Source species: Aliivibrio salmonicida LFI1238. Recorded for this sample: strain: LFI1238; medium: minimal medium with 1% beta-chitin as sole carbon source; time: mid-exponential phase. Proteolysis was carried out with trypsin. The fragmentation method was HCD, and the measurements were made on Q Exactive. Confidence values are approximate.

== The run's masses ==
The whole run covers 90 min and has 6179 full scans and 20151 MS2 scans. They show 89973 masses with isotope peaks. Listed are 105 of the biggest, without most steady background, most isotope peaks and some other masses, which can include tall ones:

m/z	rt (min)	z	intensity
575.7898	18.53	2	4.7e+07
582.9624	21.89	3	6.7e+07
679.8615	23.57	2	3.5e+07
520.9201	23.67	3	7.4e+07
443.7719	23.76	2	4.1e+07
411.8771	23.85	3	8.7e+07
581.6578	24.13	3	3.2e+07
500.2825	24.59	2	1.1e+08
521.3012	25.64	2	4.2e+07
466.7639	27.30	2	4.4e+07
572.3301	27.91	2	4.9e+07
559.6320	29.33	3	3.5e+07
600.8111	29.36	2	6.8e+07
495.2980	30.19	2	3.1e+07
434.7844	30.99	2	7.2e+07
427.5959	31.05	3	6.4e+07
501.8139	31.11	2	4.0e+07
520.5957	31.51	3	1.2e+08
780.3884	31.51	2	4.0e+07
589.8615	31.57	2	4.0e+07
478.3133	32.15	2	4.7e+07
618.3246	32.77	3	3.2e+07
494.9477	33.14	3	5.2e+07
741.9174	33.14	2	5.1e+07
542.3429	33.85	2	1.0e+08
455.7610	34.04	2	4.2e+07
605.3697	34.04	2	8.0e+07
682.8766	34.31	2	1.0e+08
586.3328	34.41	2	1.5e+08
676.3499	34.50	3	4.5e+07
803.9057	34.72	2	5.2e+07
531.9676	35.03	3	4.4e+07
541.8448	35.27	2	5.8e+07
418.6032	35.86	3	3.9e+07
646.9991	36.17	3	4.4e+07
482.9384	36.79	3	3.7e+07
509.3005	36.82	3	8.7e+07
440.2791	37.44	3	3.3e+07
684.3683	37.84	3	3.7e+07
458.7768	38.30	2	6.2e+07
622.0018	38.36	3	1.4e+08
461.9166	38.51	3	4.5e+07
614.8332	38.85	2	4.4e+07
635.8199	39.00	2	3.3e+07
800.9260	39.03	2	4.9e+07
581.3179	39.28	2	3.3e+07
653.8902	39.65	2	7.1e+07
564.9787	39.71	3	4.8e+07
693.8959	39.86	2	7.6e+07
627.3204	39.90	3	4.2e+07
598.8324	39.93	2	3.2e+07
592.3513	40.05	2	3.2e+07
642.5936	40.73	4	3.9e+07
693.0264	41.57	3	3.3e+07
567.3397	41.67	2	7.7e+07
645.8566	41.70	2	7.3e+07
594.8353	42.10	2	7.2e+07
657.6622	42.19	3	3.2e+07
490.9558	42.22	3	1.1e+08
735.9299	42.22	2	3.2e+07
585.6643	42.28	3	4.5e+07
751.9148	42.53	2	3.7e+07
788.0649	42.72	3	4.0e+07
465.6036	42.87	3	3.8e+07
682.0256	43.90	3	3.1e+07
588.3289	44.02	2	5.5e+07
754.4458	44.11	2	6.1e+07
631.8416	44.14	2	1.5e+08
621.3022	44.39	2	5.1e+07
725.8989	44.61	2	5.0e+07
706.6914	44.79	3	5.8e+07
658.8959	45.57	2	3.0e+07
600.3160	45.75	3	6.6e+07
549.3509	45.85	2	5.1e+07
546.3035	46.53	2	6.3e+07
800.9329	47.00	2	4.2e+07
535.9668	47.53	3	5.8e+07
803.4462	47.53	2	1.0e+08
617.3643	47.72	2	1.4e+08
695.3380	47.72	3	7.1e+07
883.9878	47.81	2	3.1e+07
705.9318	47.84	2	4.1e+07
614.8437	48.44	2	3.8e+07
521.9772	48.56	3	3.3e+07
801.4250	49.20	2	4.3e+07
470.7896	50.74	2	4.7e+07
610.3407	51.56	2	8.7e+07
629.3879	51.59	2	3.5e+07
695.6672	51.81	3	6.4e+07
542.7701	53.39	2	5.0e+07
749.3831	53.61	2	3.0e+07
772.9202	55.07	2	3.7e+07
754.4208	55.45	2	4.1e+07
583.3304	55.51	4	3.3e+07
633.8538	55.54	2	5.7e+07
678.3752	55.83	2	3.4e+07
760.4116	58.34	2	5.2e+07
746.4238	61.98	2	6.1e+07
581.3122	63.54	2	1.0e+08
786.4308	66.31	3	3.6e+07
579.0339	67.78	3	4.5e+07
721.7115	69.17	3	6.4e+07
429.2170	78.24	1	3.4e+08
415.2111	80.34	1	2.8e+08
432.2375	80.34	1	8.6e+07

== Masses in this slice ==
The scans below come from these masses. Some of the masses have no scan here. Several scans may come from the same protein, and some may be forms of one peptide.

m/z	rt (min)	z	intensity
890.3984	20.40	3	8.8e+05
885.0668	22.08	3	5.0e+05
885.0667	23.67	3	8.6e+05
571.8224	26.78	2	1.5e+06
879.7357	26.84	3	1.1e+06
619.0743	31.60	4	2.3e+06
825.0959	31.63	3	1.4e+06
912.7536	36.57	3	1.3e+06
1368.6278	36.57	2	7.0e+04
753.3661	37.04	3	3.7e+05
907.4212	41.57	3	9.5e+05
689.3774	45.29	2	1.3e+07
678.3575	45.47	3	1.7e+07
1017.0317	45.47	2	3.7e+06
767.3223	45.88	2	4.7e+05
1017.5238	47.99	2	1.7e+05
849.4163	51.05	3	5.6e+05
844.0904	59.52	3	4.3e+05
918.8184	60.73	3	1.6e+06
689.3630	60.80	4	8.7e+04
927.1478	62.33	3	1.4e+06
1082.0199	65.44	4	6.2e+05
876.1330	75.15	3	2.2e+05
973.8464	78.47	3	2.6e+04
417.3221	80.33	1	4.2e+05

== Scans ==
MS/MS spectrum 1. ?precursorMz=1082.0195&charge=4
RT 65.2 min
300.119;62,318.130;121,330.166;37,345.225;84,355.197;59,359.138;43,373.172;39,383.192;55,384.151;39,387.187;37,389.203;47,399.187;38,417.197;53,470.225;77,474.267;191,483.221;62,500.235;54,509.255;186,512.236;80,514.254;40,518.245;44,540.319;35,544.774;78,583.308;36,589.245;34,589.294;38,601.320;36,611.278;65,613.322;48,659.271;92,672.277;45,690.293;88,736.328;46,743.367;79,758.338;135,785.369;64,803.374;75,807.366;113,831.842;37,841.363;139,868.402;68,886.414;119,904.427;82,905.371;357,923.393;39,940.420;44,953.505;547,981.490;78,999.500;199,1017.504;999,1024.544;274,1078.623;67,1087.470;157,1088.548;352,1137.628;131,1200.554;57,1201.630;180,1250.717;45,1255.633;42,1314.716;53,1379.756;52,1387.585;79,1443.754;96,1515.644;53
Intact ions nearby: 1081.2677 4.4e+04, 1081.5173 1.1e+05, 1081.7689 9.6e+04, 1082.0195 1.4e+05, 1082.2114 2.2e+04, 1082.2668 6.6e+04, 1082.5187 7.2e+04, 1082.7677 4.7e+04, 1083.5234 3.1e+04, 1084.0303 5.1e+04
Plausible peptides: no peptide assigned

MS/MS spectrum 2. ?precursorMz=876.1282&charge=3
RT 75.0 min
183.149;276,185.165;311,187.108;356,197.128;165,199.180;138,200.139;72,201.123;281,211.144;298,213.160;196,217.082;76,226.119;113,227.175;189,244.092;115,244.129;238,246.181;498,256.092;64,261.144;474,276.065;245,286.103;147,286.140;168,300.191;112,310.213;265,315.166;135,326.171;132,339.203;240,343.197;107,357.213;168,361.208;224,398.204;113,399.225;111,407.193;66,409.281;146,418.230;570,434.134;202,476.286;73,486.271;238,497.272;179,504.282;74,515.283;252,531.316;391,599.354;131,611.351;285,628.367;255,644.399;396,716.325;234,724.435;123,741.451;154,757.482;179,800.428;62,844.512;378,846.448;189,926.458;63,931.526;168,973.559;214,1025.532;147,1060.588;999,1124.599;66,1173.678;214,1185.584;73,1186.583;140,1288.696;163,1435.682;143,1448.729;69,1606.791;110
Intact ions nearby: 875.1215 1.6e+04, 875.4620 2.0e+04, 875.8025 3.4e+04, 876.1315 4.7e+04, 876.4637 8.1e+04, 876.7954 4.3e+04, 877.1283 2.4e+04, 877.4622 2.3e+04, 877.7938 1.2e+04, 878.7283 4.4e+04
Plausible peptides: unknown

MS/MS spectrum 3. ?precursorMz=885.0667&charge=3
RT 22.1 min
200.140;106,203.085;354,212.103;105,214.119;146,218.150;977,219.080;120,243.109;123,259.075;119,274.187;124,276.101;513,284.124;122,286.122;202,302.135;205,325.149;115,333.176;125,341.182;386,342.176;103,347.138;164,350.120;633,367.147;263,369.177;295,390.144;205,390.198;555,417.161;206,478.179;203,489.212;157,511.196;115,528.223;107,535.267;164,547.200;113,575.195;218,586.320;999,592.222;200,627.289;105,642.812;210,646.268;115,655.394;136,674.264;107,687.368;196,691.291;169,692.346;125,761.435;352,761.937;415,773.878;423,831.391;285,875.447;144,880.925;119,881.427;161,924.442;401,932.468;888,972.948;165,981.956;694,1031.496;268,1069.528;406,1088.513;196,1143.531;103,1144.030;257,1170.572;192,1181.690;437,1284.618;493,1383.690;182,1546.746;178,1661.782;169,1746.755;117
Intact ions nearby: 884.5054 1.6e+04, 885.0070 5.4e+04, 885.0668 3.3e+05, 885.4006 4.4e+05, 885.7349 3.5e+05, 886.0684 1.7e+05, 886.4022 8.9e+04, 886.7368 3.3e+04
Plausible peptides:
#1 M(ox)AMQNVDSVDYVNTHGTSTPVGDAK | tentative, 60%
#2 MAM(ox)QNVDSVDYVNTHGTSTPVGDAK | doubtful, 35%
Fragment annotation, assuming the first:
ion	m/z
y2-H2O	200.140
internal-AM	203.085
internal-NV	214.119
y2	218.150
b2	219.080
internal-QN	243.109
internal-VDS-H2O	284.124
b3-CH4SO	286.122
internal-VDS	302.135
y3	333.176
internal-QNV	342.176
b3	350.120
internal-PVGD	369.177
y4	390.198
internal-DSVD	417.161
b4	478.179
b5-CH4SO	528.223
y11^2	535.267
b5-NH3	575.195
y6	586.320
b5	592.222
b6-CH4SO	627.289
y13^2	642.812
b6-NH3	674.264
y7	687.368
b6	691.291
y14^2	692.346
y15^2	773.878
y16^2	831.391
y9	875.447
y17^2	880.925
y17^2 isotope	881.427
y18^2	924.442
y10	932.468
y19-H2O^2	972.948
y19^2	981.956
y20^2	1031.496
y11	1069.528
y21^2	1088.513
y22-H2O^2	1143.531
y22-NH3^2	1144.030
y12	1170.572
y13	1284.618
y14	1383.690
y15	1546.746
y16	1661.782

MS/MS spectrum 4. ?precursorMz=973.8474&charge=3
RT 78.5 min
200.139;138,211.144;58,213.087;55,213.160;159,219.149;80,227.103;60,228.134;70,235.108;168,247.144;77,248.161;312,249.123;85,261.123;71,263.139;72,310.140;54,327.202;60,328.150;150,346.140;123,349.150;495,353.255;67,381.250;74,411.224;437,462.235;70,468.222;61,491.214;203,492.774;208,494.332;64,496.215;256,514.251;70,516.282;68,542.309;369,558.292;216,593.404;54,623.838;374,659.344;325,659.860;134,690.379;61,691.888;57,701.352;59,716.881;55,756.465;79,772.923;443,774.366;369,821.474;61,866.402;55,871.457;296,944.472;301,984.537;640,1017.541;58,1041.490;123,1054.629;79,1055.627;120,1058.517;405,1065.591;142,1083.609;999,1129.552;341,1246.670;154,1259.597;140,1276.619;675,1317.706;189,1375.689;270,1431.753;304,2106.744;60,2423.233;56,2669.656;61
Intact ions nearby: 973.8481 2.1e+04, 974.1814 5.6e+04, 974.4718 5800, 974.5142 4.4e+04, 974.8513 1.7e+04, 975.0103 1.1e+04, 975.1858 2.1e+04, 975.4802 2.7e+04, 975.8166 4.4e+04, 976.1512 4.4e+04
Plausible peptides:
#1 YPETPIGLLVYANLVFANGIDTFYTK | fairly confident, 95%
Fragment annotation:
ion	m/z
internal-NL-CO	200.139
internal-PI	211.144
internal-LV	213.160
internal-VF-CO	219.149
internal-PE	227.103
internal-NL	228.134
internal-YA	235.108
internal-VF	247.144
y2	248.161
internal-TF	249.123
b2	261.123
internal-VY	263.139
internal-PET-H2O	310.140
internal-NLV	327.202
internal-PET	328.150
internal-YAN	349.150
internal-PIGL	381.250
y3	411.224
internal-YANL	462.235
b4	491.214
internal-PIGLL	494.332
y4	558.292
internal-PIGLLV	593.404
y5	659.344
b6	701.352
y6	774.366
b8	871.457
y8	944.472
b9	984.537
y9-NH3	1041.490
y9	1058.517
b10-H2O	1065.591
b10	1083.609
y10	1129.552
b11	1246.670
y11-NH3	1259.597
y11	1276.619
b12	1317.706
y12	1375.689
b13	1431.753

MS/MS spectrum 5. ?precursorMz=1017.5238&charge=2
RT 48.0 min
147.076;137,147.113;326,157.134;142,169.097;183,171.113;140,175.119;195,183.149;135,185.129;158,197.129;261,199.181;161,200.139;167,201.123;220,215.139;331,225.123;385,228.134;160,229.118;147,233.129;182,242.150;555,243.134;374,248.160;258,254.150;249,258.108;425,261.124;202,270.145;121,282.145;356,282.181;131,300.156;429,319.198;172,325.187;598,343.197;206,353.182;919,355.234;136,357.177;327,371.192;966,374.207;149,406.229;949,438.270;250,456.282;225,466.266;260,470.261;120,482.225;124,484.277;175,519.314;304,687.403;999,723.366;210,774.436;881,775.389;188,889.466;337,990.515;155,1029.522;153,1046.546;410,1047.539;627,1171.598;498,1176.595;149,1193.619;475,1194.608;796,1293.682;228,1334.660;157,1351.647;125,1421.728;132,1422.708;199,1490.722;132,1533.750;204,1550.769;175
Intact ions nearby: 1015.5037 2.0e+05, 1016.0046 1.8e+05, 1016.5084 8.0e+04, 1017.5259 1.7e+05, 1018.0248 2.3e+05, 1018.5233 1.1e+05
Plausible peptides:
#1 ELGAIQEVFGTN(deam)SPAISATK | confident, 99%
Fragment annotation:
ion	m/z
y1	147.113
internal-AI-CO	157.134
internal-PA	169.097
internal-LG	171.113
internal-AI	185.129
internal-IS	201.123
a2	215.139
b2-H2O	225.123
internal-EV	229.118
internal-IQ	242.150
b2	243.134
y2	248.160
internal-QE	258.108
b3-H2O	282.145
internal-PAI	282.181
b3	300.156
y3	319.198
a4	343.197
b4-H2O	353.182
internal-LGAI	355.234
internal-QEV	357.177
b4	371.192
y4	406.229
a5	456.282
b5-H2O	466.266
internal-IQEV	470.261
b5	484.277
y5	519.314
y7	687.403
b7-H2O	723.366
y8	774.436
y9	889.466
y10	990.515
y11-H2O	1029.522
y11	1047.539
y12-H2O	1176.595
y12	1194.608
y14	1422.708
y15-NH3	1533.750
y15	1550.769

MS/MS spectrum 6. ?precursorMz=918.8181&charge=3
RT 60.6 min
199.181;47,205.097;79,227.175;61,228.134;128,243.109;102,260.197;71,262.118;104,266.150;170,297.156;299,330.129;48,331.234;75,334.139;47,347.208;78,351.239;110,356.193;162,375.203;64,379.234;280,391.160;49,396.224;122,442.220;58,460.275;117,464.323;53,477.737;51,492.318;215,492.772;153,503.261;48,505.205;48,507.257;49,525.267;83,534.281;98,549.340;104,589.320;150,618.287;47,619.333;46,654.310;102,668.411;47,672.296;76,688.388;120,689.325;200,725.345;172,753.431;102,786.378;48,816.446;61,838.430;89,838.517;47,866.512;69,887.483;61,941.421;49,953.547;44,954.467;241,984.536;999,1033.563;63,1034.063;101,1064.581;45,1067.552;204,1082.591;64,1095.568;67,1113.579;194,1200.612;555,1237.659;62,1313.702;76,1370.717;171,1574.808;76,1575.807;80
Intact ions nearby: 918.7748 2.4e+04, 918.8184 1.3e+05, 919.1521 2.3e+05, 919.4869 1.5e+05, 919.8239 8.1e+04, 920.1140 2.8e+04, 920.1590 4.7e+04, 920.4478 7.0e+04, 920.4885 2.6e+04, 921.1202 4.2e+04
Plausible peptides:
#1 LNQFDAPPAILGFGISEPAQVEEAIK | confident, 99%
Fragment annotation:
ion	m/z
internal-IL-CO	199.181
internal-GF	205.097
internal-IL	227.175
b2	228.134
internal-NQ	243.109
y2	260.197
internal-GFG	262.118
internal-APP	266.150
internal-PAQ	297.156
internal-EEA	330.129
y3	331.234
internal-FDA	334.139
b3	356.193
internal-LGFG	375.203
internal-PPAI	379.234
internal-QFD	391.160
internal-PAQV	396.224
y4	460.275
internal-PPAIL	492.318
y9^2	492.772
b4	503.261
internal-NQFD	505.205
internal-PAQVE	525.267
internal-PPAILG	549.340
y5	589.320
b5	618.287
internal-PAQVEE	654.310
b6-NH3	672.296
y6	688.388
b6	689.325
b7	786.378
y7	816.446
y8	887.483
b9	954.467
y9	984.536
y20^2	1033.563
y20^2 isotope	1034.063
b10	1067.552
y10-H2O	1095.568
y10	1113.579
y11	1200.612
b12	1237.659
y12	1313.702
y13	1370.717
y15	1574.808
y15 isotope	1575.807

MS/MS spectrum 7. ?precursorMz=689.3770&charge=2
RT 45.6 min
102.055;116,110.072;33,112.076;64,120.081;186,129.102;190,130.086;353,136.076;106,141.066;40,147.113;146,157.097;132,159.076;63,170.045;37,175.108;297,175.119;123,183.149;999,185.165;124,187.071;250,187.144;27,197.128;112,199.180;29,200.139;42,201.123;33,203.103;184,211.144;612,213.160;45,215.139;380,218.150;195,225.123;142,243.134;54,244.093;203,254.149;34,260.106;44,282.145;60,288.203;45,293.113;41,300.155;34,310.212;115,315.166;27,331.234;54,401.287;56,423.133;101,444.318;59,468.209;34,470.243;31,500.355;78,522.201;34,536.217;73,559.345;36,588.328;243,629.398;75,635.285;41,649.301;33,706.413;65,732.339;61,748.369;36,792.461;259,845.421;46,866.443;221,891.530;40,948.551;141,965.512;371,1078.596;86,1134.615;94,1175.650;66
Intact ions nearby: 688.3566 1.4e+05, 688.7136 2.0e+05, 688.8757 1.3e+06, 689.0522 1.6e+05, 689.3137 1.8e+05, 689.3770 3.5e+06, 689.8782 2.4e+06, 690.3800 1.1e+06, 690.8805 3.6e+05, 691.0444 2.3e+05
Plausible peptides:
#1 TTPIVC(cam)FDLIAK | confident, 99%
Fragment annotation:
ion	m/z
imm(F)	120.081
y1-H2O	129.102
y1-NH3	130.086
y1	147.113
a2	175.108
y2-H2O	200.139
y2-NH3	201.123
b2	203.103
y2	218.150
b3-H2O	282.145
b3	300.155
internal-PIV	310.212
y3	331.234
internal-C(cam)FD	423.133
y4	444.318
internal-PIVC(cam)	470.243
internal-VC(cam)FD	522.201
internal-C(cam)FDL	536.217
y5	559.345
y10^2	588.328
y6	706.413
internal-PIVC(cam)FD	732.339
y7	866.443
y8	965.512
y9	1078.596
y10	1175.650
Another precursor seems to contribute: ELGEGVYEVILR, charge 2, m/z 688.87; its peaks: y1 175.119, b2 243.134, y2 288.203, y3 401.287, y4 500.355, y5 629.398, y6 792.461, y7 891.530, y8 948.551, y10 1134.615

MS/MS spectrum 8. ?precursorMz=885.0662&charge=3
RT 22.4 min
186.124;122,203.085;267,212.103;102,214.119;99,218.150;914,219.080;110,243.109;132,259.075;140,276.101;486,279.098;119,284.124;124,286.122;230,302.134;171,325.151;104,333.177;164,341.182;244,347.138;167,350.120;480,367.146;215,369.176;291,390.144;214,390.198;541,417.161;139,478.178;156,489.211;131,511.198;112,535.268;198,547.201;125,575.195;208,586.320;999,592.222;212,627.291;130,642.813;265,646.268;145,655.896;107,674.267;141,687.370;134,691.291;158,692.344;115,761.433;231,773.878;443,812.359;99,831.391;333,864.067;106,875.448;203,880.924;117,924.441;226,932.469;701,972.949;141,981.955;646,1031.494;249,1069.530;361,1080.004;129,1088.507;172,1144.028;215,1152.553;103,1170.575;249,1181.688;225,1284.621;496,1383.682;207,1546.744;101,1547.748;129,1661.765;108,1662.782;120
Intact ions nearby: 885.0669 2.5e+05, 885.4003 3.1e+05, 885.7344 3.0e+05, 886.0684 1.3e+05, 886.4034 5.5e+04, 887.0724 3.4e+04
Plausible peptides:
#1 M(ox)AMQNVDSVDYVNTHGTSTPVGDAK | tentative, 60%
#2 MAM(ox)QNVDSVDYVNTHGTSTPVGDAK | tentative, 40%
Fragment annotation, assuming the first:
ion	m/z
internal-NV-CO	186.124
internal-AM	203.085
internal-NV	214.119
y2	218.150
b2	219.080
internal-QN	243.109
internal-DY	279.098
internal-VDS-H2O	284.124
b3-CH4SO	286.122
internal-VDS	302.134
y3	333.177
b3	350.120
internal-PVGD	369.176
y4	390.198
internal-DSVD	417.161
b4	478.178
y11^2	535.268
b5-NH3	575.195
y6	586.320
b5	592.222
b6-CH4SO	627.291
y13^2	642.813
b6-NH3	674.267
y7	687.370
b6	691.291
y14^2	692.344
y15^2	773.878
y16^2	831.391
y9	875.448
y17^2	880.924
y18^2	924.441
y10	932.469
y19-H2O^2	972.949
y19^2	981.955
y20^2	1031.494
y11	1069.530
y21-NH3^2	1080.004
y21^2	1088.507
y22-NH3^2	1144.028
y12	1170.575
y13	1284.621
y14	1383.682
y15	1546.744
y15 isotope	1547.748
y16	1661.765
y16 isotope	1662.782

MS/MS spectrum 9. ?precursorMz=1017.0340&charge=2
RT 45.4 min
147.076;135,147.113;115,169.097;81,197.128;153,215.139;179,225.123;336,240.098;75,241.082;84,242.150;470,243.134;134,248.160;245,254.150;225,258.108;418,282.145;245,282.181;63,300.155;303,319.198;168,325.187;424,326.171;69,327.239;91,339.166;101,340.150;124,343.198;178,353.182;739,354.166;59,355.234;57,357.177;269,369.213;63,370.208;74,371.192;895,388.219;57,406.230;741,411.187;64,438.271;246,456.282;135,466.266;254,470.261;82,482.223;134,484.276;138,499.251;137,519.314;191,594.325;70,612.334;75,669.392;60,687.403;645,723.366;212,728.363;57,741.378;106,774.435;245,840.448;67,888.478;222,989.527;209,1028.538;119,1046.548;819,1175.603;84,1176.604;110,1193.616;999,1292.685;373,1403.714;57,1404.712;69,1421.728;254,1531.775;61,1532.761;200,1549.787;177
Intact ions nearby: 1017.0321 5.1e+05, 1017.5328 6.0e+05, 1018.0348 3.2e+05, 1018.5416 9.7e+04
Relative to scan 5, the neutral mass is about 0.98 Da lighter. Shared peaks include that scan's b5, y1, y2, y3, y4, y5, y7 and y8. Shifted by that mass: scan 5's y9 to 888.478, y10 to 989.527, y11 to 1046.548, y12 to 1193.616, y14 to 1421.728.
Plausible peptides:
#1 ELGAIQEVFGTNSPAISATK | confident, 99%
Fragment annotation:
ion	m/z
y1	147.113
internal-PA	169.097
a2	215.139
b2-H2O	225.123
internal-QE-H2O	240.098
internal-IQ	242.150
b2	243.134
y2	248.160
internal-QE	258.108
b3-H2O	282.145
internal-PAI	282.181
b3	300.155
y3	319.198
internal-QEV-H2O	339.166
a4	343.198
b4-H2O	353.182
internal-LGAI	355.234
internal-QEV	357.177
internal-SPAI	369.213
internal-GAIQ	370.208
b4	371.192
y4-H2O	388.219
y4	406.230
a5	456.282
b5-H2O	466.266
internal-IQEV	470.261
b5	484.276
y5	519.314
b6-H2O	594.325
b6	612.334
y7-H2O	669.392
y7	687.403
b7-H2O	723.366
b7	741.378
y8	774.435
b8	840.448
y9	888.478
y10	989.527
y11-H2O	1028.538
y11	1046.548
y12-H2O	1175.603
y12-H2O isotope	1176.604
y12	1193.616
y13	1292.685
y14-H2O	1403.714
y14-NH3	1404.712
y14	1421.728
y15-H2O	1531.775
y15-NH3	1532.761
y15	1549.787

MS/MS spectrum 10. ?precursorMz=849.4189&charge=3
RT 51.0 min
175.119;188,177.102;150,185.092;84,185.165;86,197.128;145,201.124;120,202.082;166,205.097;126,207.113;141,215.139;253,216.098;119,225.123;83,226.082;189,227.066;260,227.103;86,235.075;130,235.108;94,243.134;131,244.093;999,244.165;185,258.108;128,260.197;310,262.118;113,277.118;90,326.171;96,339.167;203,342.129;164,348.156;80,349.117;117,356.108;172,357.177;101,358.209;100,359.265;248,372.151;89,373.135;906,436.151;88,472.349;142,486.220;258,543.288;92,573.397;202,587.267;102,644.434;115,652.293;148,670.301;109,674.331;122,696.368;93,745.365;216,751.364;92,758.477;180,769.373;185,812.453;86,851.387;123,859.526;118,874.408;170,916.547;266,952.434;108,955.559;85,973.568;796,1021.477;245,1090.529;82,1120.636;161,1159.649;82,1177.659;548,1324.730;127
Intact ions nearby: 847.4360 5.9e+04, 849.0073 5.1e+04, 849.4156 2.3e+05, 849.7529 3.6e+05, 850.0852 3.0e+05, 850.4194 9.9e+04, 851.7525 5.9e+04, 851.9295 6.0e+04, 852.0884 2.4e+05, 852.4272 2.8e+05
Plausible peptides:
#1 DQELTTVM(ox)SNSFGFGGTNATLVIK | confident, 99%
Fragment annotation:
ion	m/z
internal-FG-CO	177.102
internal-LT-H2O	197.128
internal-TV	201.124
internal-SN	202.082
internal-FG	205.097
internal-SF-CO	207.113
internal-LT	215.139
a2	216.098
internal-EL-H2O	225.123
b2-H2O	226.082
b2-NH3	227.066
internal-M(ox)S	235.075
internal-SF	235.108
internal-EL	243.134
b2	244.093
internal-QE	258.108
y2	260.197
internal-GFG	262.118
internal-TVM(ox)	348.156
internal-M(ox)SN	349.117
b3-NH3	356.108
y3	359.265
b3	373.135
internal-M(ox)SNS	436.151
y4	472.349
b4	486.220
y5	573.397
b5	587.267
y6	644.434
b6-H2O	670.301
y7	758.477
b7-H2O	769.373
y8	859.526
y9	916.547
y10-H2O	955.559
y10	973.568
y11	1120.636
y12-H2O	1159.649
y12	1177.659
y13	1324.730

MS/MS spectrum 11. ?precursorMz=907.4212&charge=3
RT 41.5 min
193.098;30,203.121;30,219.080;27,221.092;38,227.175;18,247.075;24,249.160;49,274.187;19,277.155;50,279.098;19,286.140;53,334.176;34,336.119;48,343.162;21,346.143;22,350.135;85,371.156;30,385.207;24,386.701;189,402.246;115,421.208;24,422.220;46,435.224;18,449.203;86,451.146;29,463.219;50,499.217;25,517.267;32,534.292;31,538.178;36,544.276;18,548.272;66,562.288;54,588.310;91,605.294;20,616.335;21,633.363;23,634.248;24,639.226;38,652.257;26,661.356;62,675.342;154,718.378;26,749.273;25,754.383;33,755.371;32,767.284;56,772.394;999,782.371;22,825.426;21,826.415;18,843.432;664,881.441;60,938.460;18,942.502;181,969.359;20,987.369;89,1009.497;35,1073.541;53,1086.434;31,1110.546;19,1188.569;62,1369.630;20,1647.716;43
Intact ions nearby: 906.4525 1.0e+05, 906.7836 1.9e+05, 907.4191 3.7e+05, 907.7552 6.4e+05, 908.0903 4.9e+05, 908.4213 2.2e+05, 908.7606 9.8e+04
Plausible peptides:
#1 IYGEVVGYGATSDGYDMVAPSGEGAVR | confident, 99%
Fragment annotation:
ion	m/z
internal-YG-CO	193.098
internal-DM-CO	219.080
internal-YG	221.092
internal-DM	247.075
a2	249.160
y2	274.187
b2	277.155
internal-YD	279.098
internal-GEV	286.140
b3	334.176
internal-DGY	336.119
internal-DMV	346.143
internal-YGE	350.135
internal-PSGE	371.156
internal-GEVV	385.207
y8^2	386.701
y4	402.246
y9^2	422.220
a4	435.224
internal-YGEV	449.203
internal-DGYD	451.146
b4	463.219
internal-PSGEGA	499.217
a5	534.292
b5-H2O	544.276
b5	562.288
y6	588.310
a6	633.363
b6	661.356
y7	675.342
b7	718.378
y8-H2O	754.383
y8-NH3	755.371
y8	772.394
y9-H2O	825.426
y9	843.432
b8	881.441
b9	938.460
y10	942.502
b10	1009.497
y11	1073.541
b11	1110.546
y12	1188.569
b14	1369.630
b16	1647.716

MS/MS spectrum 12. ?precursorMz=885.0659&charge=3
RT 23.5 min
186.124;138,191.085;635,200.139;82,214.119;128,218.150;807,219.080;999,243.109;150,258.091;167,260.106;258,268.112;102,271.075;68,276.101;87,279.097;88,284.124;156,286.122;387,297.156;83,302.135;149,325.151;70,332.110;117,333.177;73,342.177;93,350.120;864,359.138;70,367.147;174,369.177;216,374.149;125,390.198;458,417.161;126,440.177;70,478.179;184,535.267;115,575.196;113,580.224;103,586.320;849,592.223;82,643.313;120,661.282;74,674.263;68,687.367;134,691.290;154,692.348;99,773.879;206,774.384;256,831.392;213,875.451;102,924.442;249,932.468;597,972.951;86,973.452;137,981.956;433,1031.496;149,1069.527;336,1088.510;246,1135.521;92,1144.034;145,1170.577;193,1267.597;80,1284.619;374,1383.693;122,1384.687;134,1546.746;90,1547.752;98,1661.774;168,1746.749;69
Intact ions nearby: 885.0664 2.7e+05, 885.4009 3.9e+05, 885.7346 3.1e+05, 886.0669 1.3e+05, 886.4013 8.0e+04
Plausible peptides:
#1 M(ox)AMQNVDSVDYVNTHGTSTPVGDAK | confident, 98%
Fragment annotation:
ion	m/z
internal-NV-CO	186.124
a2	191.085
y2-H2O	200.139
internal-NV	214.119
y2	218.150
b2	219.080
internal-QN	243.109
internal-MQ	260.106
internal-DY	279.097
internal-VDS-H2O	284.124
b3-CH4SO	286.122
internal-VDS	302.135
b3-H2O	332.110
y3	333.177
internal-QNV	342.177
b3	350.120
internal-PVGD	369.177
internal-MQN	374.149
y4	390.198
internal-DSVD	417.161
b4	478.179
y11^2	535.267
b5-NH3	575.196
y6	586.320
b5	592.223
b6-NH3	674.263
y7	687.367
b6	691.290
y14^2	692.348
y15^2	773.879
y15^2 isotope	774.384
y16^2	831.392
y9	875.451
y18^2	924.442
y10	932.468
y19-H2O^2	972.951
y19-H2O^2 isotope	973.452
y19^2	981.956
y20^2	1031.496
y11	1069.527
y21^2	1088.510
y22-NH3^2	1144.034
y12	1170.577
y13-NH3	1267.597
y13	1284.619
y14	1383.693
y14 isotope	1384.687
y15	1546.746
y15 isotope	1547.752
y16	1661.774

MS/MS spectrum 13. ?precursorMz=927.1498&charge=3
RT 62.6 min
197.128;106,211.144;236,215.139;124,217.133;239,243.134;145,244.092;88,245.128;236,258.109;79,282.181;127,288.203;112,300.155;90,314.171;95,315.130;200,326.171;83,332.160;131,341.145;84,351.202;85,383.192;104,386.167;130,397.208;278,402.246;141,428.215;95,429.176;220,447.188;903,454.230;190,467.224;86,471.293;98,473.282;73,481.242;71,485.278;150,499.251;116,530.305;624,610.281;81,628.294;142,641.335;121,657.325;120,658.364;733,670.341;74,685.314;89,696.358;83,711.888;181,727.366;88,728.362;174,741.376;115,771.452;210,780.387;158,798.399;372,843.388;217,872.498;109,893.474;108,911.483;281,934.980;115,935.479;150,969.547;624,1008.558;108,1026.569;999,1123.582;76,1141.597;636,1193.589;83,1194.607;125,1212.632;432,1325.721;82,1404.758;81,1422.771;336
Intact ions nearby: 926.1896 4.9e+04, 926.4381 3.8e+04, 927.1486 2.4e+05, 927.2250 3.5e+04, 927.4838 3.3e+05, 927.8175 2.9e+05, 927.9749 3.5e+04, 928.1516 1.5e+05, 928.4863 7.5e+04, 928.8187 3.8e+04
Plausible peptides:
#1 AGADALELGIPFSDPLADGPTIQGANIR | confident, 99%
Fragment annotation:
ion	m/z
internal-TI-H2O	197.128
internal-IP	211.144
internal-TI	215.139
internal-PF-CO	217.133
internal-LE	243.134
internal-GAD	244.092
internal-PF	245.128
internal-ADA	258.109
internal-PLA	282.181
y2	288.203
internal-DAL	300.155
internal-ALE	314.171
b4	315.130
internal-DPL	326.171
internal-PFS	332.160
internal-ADGP	341.145
b5	386.167
internal-DPLA	397.208
y3	402.246
internal-PFSD	447.188
internal-PLADG	454.230
y4	473.282
b6-H2O	481.242
y9^2	485.278
b6	499.251
y5	530.305
b7-H2O	610.281
b7	628.294
y6-NH3	641.335
internal-PFSDPL	657.325
y6	658.364
y14^2	711.888
b8	741.376
y7	771.452
b9-H2O	780.387
b9	798.399
y8	872.498
b10-H2O	893.474
b10	911.483
y18^2	934.980
y18^2 isotope	935.479
y9	969.547
y10-H2O	1008.558
y10	1026.569
y11-H2O	1123.582
y11	1141.597
y12	1212.632
y13	1325.721
y14-H2O	1404.758
y14	1422.771

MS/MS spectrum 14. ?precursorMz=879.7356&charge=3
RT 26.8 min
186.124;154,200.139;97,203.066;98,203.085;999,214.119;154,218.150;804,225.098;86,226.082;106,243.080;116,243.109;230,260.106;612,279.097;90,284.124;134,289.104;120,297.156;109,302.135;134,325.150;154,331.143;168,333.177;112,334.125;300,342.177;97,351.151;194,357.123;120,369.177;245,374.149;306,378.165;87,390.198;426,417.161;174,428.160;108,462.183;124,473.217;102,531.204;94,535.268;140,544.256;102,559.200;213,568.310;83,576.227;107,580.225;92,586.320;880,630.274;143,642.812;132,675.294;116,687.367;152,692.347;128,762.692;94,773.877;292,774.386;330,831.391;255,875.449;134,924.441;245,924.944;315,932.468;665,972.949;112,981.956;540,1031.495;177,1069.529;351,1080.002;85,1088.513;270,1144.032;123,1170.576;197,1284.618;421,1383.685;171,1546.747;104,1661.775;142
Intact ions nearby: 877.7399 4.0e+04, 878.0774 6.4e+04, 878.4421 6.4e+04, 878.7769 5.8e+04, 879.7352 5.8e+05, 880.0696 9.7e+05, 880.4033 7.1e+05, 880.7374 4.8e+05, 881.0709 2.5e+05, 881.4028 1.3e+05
Against scan 12, the neutral mass is about 15.99 Da lighter. Recurring here: scan 12's y15, y15^2, y16, y16^2, y18^2, y19^2, y20^2 and y21^2. Moved by the same mass: scan 12's b2 to 203.085, b3 to 334.125, b4 to 462.183, b5 to 576.227, b6 to 675.294.
Plausible peptides:
#1 MAMQNVDSVDYVNTHGTSTPVGDAK | confident, 99%
Fragment annotation:
ion	m/z
internal-NV-CO	186.124
y2-H2O	200.139
internal-DS	203.066
b2	203.085
internal-NV	214.119
y2	218.150
internal-QN	243.109
internal-MQ	260.106
internal-DY	279.097
internal-VDS-H2O	284.124
internal-VDS	302.135
internal-AMQ	331.143
y3	333.177
b3	334.125
internal-QNV	342.177
internal-PVGD	369.177
internal-MQN	374.149
internal-VDY	378.165
y4	390.198
internal-DSVD	417.161
b4	462.183
internal-MQNV	473.217
y11^2	535.268
b5-NH3	559.200
y6-H2O	568.310
b5	576.227
y6	586.320
y13^2	642.812
b6	675.294
y7	687.367
y14^2	692.347
y15^2	773.877
y16^2	831.391
y9	875.449
y18^2	924.441
y18^2 isotope	924.944
y10	932.468
y19-H2O^2	972.949
y19^2	981.956
y20^2	1031.495
y11	1069.529
y21-NH3^2	1080.002
y21^2	1088.513
y12	1170.576
y13	1284.618
y14	1383.685
y15	1546.747
y16	1661.775

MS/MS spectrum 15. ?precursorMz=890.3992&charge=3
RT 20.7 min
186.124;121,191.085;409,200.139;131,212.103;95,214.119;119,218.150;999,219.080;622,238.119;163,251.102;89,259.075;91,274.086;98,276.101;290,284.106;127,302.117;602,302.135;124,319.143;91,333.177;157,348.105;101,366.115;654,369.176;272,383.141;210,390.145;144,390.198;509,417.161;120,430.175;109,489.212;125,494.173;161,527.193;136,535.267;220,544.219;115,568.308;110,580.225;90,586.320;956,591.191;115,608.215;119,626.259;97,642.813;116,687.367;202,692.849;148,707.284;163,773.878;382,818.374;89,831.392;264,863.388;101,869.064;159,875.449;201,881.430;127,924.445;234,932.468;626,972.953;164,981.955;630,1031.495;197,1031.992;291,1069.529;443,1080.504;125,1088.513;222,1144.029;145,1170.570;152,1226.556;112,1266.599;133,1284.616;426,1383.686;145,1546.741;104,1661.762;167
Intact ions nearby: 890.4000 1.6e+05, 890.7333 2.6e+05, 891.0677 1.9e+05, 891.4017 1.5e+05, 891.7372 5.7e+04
Compared with scan 12, the neutral mass is about 16.00 Da heavier. The peaks in common include scan 12's y15, y15^2, y16, y16^2, y18^2, y19^2, y20^2 and y21^2. Shifted by that mass: that scan's b3 to 366.115, b4 to 494.173, b5 to 608.215, b6 to 707.284.
Plausible peptides:
#1 M(ox)AM(ox)QNVDSVDYVNTHGTSTPVGDAK | confident, 99%
Fragment annotation:
ion	m/z
internal-NV-CO	186.124
a2	191.085
y2-H2O	200.139
internal-NV	214.119
y2	218.150
b2	219.080
internal-M(ox)Q	276.101
b3-CH4SO	302.117
internal-VDS	302.135
y3	333.177
b3-H2O	348.105
b3	366.115
internal-PVGD	369.176
internal-M(ox)QN	390.145
y4	390.198
internal-DSVD	417.161
b4-CH4SO	430.175
internal-M(ox)QNV	489.212
b4	494.173
y11^2	535.267
b5-CH4SO	544.219
y6-H2O	568.308
a5	580.225
y6	586.320
b5-NH3	591.191
b5	608.215
y13^2	642.813
y7	687.367
b6	707.284
y15^2	773.878
y16^2	831.392
prec-CH4SO^3	869.064
y9	875.449
y18^2	924.445
y10	932.468
y19-H2O^2	972.953
y19^2	981.955
y20^2	1031.495
y20^2 isotope	1031.992
y11	1069.529
y21^2	1088.513
y22-NH3^2	1144.029
y12	1170.570
y13-H2O	1266.599
y13	1284.616
y14	1383.686
y15	1546.741
y16	1661.762

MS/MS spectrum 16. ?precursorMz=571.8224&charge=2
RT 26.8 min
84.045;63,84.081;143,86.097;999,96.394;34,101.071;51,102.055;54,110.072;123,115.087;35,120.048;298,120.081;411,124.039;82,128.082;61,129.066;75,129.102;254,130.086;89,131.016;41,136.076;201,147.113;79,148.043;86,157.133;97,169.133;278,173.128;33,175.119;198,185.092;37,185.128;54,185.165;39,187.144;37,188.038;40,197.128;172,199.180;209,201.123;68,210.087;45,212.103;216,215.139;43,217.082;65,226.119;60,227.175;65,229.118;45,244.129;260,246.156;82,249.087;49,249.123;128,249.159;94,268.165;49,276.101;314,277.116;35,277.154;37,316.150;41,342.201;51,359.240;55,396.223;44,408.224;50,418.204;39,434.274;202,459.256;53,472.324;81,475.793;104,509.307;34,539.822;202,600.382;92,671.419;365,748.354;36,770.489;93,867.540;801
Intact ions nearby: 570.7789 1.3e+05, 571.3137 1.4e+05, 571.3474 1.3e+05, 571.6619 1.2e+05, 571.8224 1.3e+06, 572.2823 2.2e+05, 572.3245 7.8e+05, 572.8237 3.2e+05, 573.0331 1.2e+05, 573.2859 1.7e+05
Plausible peptides:
#1 AGM(ox)PVAQLLAR | confident, 99%
Fragment annotation:
ion	m/z
imm(Q-NH3)	84.045
imm(L/I)	86.097
a2	101.071
b2	129.066
internal-LA-CO	157.133
internal-PV-CO	169.133
y1	175.119
internal-LA	185.128
internal-PV	197.128
internal-LL-CO	199.180
b3-CH4SO	212.103
internal-LL	227.175
y2	246.156
internal-PVA	268.165
b3	276.101
y3	359.240
internal-PVAQ	396.223
b5-CH4SO	408.224
y8^2	434.274
y4	472.324
internal-PVAQL	509.307
prec-CH4SO^2	539.822
y5	600.382
y6	671.419
y7	770.489
y8	867.540

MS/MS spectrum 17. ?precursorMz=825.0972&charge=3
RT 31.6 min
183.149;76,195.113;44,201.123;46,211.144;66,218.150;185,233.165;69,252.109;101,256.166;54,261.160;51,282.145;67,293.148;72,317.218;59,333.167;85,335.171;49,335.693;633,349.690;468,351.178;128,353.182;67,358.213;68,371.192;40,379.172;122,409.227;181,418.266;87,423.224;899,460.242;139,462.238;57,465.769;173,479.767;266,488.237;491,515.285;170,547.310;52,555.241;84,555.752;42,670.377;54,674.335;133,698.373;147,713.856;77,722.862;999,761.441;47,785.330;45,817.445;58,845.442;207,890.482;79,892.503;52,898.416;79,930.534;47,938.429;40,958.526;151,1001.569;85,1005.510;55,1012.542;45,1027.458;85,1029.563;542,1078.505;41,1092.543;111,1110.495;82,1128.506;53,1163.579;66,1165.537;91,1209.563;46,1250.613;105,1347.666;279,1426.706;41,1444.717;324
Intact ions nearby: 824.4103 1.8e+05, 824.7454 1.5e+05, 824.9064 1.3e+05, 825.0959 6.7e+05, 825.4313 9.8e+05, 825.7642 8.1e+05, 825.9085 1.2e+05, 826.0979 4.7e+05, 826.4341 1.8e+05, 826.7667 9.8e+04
Plausible peptides:
#1 HNVHPIFIAPPSASDETLETVAK | confident, 99%
Fragment annotation:
ion	m/z
internal-PI-CO	183.149
internal-PP	195.113
y2-NH3	201.123
internal-PI	211.144
y2	218.150
internal-IF-CO	233.165
b2	252.109
internal-IF	261.160
internal-PPS	282.145
b5^2	293.148
y3	317.218
b3-H2O	333.167
b6^2	349.690
b3	351.178
internal-APPS	353.182
internal-PIF	358.213
y4	418.266
b7^2	423.224
a4	460.242
b8^2	479.767
b4	488.237
b9^2	515.285
y5	547.310
internal-PPSASD	555.241
a6	670.377
y13^2	674.335
b6	698.373
y14-H2O^2	713.856
y14^2	722.862
y7	761.441
a7	817.445
b7	845.442
y8	890.482
a8	930.534
b8	958.526
a9	1001.569
y9	1005.510
b9-NH3	1012.542
b9	1029.563
y10	1092.543
y11	1163.579
y12	1250.613
y13	1347.666
y14-H2O	1426.706
y14	1444.717

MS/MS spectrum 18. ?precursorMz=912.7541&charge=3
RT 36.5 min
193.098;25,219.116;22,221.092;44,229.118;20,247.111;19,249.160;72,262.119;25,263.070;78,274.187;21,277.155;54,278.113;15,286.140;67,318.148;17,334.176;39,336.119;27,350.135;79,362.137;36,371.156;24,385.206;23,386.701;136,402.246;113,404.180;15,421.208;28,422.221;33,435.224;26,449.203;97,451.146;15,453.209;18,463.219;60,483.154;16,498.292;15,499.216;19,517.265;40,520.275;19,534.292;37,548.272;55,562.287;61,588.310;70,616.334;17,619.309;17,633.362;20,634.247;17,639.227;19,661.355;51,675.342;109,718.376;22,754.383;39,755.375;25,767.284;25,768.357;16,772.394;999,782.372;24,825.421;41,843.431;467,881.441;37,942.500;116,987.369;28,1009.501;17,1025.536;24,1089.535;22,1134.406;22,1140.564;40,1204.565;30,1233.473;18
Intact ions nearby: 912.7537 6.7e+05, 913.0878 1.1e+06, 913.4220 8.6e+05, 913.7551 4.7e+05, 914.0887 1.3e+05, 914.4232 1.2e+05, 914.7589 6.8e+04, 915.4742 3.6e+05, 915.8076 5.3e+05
Compared with scan 11, this peptide measures about 16.00 Da heavier. Shared peaks include that scan's y4, y6, y7, y8, y8^2, y9, y9^2 and y10. Moved by the same mass: scan 11's y11 to 1089.535, y12 to 1204.565.
Plausible peptides:
#1 IYGEVVGYGATSDGYDM(ox)VAPSGEGAVR | confident, 99%
Fragment annotation:
ion	m/z
internal-YG-CO	193.098
internal-M(ox)V-CO	219.116
internal-YG	221.092
internal-EV	229.118
internal-M(ox)V	247.111
a2	249.160
internal-DM(ox)	263.070
y2	274.187
b2	277.155
internal-GYG	278.113
internal-GEV	286.140
internal-M(ox)VA	318.148
b3	334.176
internal-DGY	336.119
internal-YGE	350.135
internal-DM(ox)V	362.137
internal-PSGE	371.156
internal-GEVV	385.206
y8^2	386.701
y4	402.246
y9^2	422.221
a4	435.224
internal-YGEV	449.203
internal-DGYD	451.146
b4	463.219
internal-GYDM(ox)	483.154
internal-PSGEGA	499.216
a5	534.292
b5	562.287
y6	588.310
a6	633.362
b6	661.355
y7	675.342
b7	718.376
y8-H2O	754.383
y8-NH3	755.375
y8	772.394
y9-H2O	825.421
y9	843.431
b8	881.441
y10	942.500
b10	1009.501
y11-CH4SO	1025.536
y11	1089.535
y12-CH4SO	1140.564
y12	1204.565

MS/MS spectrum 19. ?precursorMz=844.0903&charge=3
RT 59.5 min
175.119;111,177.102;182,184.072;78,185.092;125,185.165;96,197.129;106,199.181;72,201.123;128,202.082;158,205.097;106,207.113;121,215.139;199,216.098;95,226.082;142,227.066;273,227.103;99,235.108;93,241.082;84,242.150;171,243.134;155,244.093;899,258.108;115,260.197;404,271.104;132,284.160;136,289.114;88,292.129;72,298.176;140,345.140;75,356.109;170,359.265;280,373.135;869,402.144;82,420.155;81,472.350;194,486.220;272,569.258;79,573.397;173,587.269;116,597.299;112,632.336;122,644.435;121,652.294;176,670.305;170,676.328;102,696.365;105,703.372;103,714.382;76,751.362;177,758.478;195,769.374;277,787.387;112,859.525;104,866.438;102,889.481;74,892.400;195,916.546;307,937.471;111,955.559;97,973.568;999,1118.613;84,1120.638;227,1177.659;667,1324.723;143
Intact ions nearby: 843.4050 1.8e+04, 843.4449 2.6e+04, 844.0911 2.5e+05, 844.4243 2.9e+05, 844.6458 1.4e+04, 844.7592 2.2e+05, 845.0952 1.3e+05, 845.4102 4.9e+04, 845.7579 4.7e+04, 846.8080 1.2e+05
Compared with scan 10, this peptide measures about 15.99 Da lighter. Recurring here: that scan's y6, y7, y8, y9, y10, y11, y12 and y13.
Plausible peptides:
#1 DQELTTVMSNSFGFGGTNATLVIK | confident, 99%
Fragment annotation:
ion	m/z
internal-FG-CO	177.102
internal-SN-H2O	184.072
internal-LT-H2O	197.129
internal-TV	201.123
internal-SN	202.082
internal-FG	205.097
internal-SF-CO	207.113
internal-LT	215.139
a2	216.098
b2-H2O	226.082
b2-NH3	227.066
internal-SF	235.108
internal-EL	243.134
b2	244.093
internal-QE	258.108
y2	260.197
internal-SNS-H2O	271.104
internal-SNS	289.114
internal-SFG	292.129
a3	345.140
b3-NH3	356.109
y3	359.265
b3	373.135
internal-MSNS	420.155
y4	472.350
b4	486.220
b5-H2O	569.258
y5	573.397
b5	587.269
y6	644.435
b6-H2O	670.305
y7	758.478
b7-H2O	769.374
b7	787.387
y8	859.525
y9	916.546
y10-H2O	955.559
y10	973.568
y11	1120.638
y12	1177.659
y13	1324.723

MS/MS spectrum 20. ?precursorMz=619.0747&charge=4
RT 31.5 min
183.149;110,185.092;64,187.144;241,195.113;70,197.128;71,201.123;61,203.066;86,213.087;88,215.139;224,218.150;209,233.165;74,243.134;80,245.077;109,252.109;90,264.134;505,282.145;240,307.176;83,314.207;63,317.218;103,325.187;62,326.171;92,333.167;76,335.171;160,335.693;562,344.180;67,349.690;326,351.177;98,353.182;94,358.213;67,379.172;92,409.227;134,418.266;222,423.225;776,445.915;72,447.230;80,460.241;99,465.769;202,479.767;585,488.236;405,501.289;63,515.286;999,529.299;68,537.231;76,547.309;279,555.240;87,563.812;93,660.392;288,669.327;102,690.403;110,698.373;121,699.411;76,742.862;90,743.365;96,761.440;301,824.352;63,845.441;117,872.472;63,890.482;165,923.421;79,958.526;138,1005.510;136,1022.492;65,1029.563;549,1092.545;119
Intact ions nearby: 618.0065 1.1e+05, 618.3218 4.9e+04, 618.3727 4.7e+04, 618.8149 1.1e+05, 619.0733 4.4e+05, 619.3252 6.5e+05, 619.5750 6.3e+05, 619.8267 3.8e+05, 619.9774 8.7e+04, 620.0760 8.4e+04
Same neutral mass as scan 17, in a different charge state and at about the same time. The peaks in common include scan 17's y2, y3, y4, y5, y7, y8, y9 and y10.
Plausible peptides:
#1 HNVHPIFIAPPSASDETLETVAK | confident, 99%
Fragment annotation:
ion	m/z
internal-PS	185.092
internal-TL-CO	187.144
internal-PP	195.113
internal-TL-H2O	197.128
y2-NH3	201.123
internal-SD	203.066
internal-TL	215.139
y2	218.150
internal-LE	243.134
internal-DE	245.077
b2	252.109
internal-PPS-H2O	264.134
internal-PPS	282.145
y3	317.218
internal-ETL-H2O	326.171
b3-H2O	333.167
internal-ETL	344.180
b6^2	349.690
b3	351.177
internal-APPS	353.182
internal-PIF	358.213
y4	418.266
b7^2	423.225
a4	460.241
b8^2	479.767
b4	488.236
b9^2	515.286
y5-H2O	529.299
y5	547.309
internal-PPSASD	555.240
b10^2	563.812
y6	660.392
b6	698.373
y7	761.440
b7	845.441
y8-H2O	872.472
y8	890.482
b8	958.526
y9	1005.510
b9	1029.563
y10	1092.545

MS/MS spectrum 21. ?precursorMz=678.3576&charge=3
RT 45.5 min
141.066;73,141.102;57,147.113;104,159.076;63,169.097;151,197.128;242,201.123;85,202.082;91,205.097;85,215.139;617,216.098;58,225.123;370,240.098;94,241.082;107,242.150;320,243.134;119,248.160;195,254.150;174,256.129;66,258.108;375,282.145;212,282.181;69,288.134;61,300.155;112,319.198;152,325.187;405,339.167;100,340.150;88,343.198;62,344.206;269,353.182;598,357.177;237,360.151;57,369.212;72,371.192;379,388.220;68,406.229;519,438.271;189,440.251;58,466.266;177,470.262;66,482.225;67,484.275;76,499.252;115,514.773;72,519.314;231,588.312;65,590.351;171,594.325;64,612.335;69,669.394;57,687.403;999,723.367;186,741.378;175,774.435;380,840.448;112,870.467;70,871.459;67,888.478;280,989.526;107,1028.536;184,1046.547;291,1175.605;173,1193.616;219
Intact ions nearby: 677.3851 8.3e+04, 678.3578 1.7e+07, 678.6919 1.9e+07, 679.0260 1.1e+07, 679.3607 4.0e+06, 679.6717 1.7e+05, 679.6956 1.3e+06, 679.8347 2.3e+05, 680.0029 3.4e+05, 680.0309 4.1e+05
Same neutral mass as scan 9, at another charge and at about the same time. The peaks in common include scan 9's y4, y5, y7, y8, y9, y10, y11 and y12.
Plausible peptides:
#1 ELGAIQEVFGTNSPAISATK | confident, 99%
Fragment annotation:
ion	m/z
internal-GT-H2O	141.066
internal-PA-CO	141.102
y1	147.113
internal-GT	159.076
internal-PA	169.097
internal-IS	201.123
internal-NS	202.082
internal-FG	205.097
a2	215.139
internal-TN	216.098
b2-H2O	225.123
internal-QE-H2O	240.098
internal-IQ	242.150
b2	243.134
y2	248.160
internal-SPA	256.129
internal-QE	258.108
b3-H2O	282.145
internal-PAI	282.181
b3	300.155
y3	319.198
internal-QEV-H2O	339.167
a4	343.198
y7^2	344.206
b4-H2O	353.182
internal-QEV	357.177
internal-GTNS	360.151
internal-SPAI	369.212
b4	371.192
y4-H2O	388.220
y4	406.229
internal-PAISA	440.251
b5-H2O	466.266
internal-IQEV	470.262
b5	484.275
y11-H2O^2	514.773
y5	519.314
y12-H2O^2	588.312
y6	590.351
b6-H2O	594.325
b6	612.335
y7-H2O	669.394
y7	687.403
b7-H2O	723.367
b7	741.378
y8	774.435
b8	840.448
y9-H2O	870.467
y9-NH3	871.459
y9	888.478
y10	989.526
y11-H2O	1028.536
y11	1046.547
y12-H2O	1175.605
y12	1193.616

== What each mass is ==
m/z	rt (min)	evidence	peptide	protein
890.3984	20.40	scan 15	M(ox)AM(ox)QNVDSVDYVNTHGTSTPVGDAK	fabB
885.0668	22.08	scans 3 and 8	M(ox)AMQNVDSVDYVNTHGTSTPVGDAK (site uncertain)	fabB
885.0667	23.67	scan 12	M(ox)AMQNVDSVDYVNTHGTSTPVGDAK	fabB
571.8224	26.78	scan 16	AGM(ox)PVAQLLAR	trpA
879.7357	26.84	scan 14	MAMQNVDSVDYVNTHGTSTPVGDAK	fabB
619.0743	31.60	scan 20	HNVHPIFIAPPSASDETLETVAK	trpA
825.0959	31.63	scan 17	HNVHPIFIAPPSASDETLETVAK	trpA
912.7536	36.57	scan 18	IYGEVVGYGATSDGYDM(ox)VAPSGEGAVR	fabB
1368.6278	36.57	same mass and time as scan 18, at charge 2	IYGEVVGYGATSDGYDM(ox)VAPSGEGAVR	fabB
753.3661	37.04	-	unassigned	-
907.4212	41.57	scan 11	IYGEVVGYGATSDGYDMVAPSGEGAVR	fabB
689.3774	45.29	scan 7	TTPIVC(cam)FDLIAK	trpA
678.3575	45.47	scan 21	ELGAIQEVFGTNSPAISATK	fabB
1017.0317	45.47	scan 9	ELGAIQEVFGTNSPAISATK	fabB
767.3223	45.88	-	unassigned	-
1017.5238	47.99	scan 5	ELGAIQEVFGTN(deam)SPAISATK	fabB
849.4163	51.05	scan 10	DQELTTVM(ox)SNSFGFGGTNATLVIK	fabB
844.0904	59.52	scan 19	DQELTTVMSNSFGFGGTNATLVIK	fabB
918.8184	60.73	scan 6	LNQFDAPPAILGFGISEPAQVEEAIK	trpA
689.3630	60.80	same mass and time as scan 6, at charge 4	LNQFDAPPAILGFGISEPAQVEEAIK	trpA
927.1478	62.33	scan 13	AGADALELGIPFSDPLADGPTIQGANIR	trpA
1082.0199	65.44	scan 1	unassigned	-
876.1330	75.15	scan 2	unassigned	-
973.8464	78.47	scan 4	YPETPIGLLVYANLVFANGIDTFYTK	trpA
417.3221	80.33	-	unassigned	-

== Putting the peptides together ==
- Scans 3, 5, 8, 9, 10, 11, 12, 14, 15, 18, 19 and 21: 4 peptides of 3-oxoacyl-[acyl-carrier-protein] synthase 1 (fabB, B6EIW2). These scans cover residues 251-277, 281-325 and 376-399 of its 403 residues.
- Scans 4, 6, 7, 13, 16, 17 and 20: 6 peptides of Tryptophan synthase alpha chain (trpA, B6EJA2). These scans cover residues 43-70, 76-87, 92-117, 146-168 and 189-225 of its 268 residues.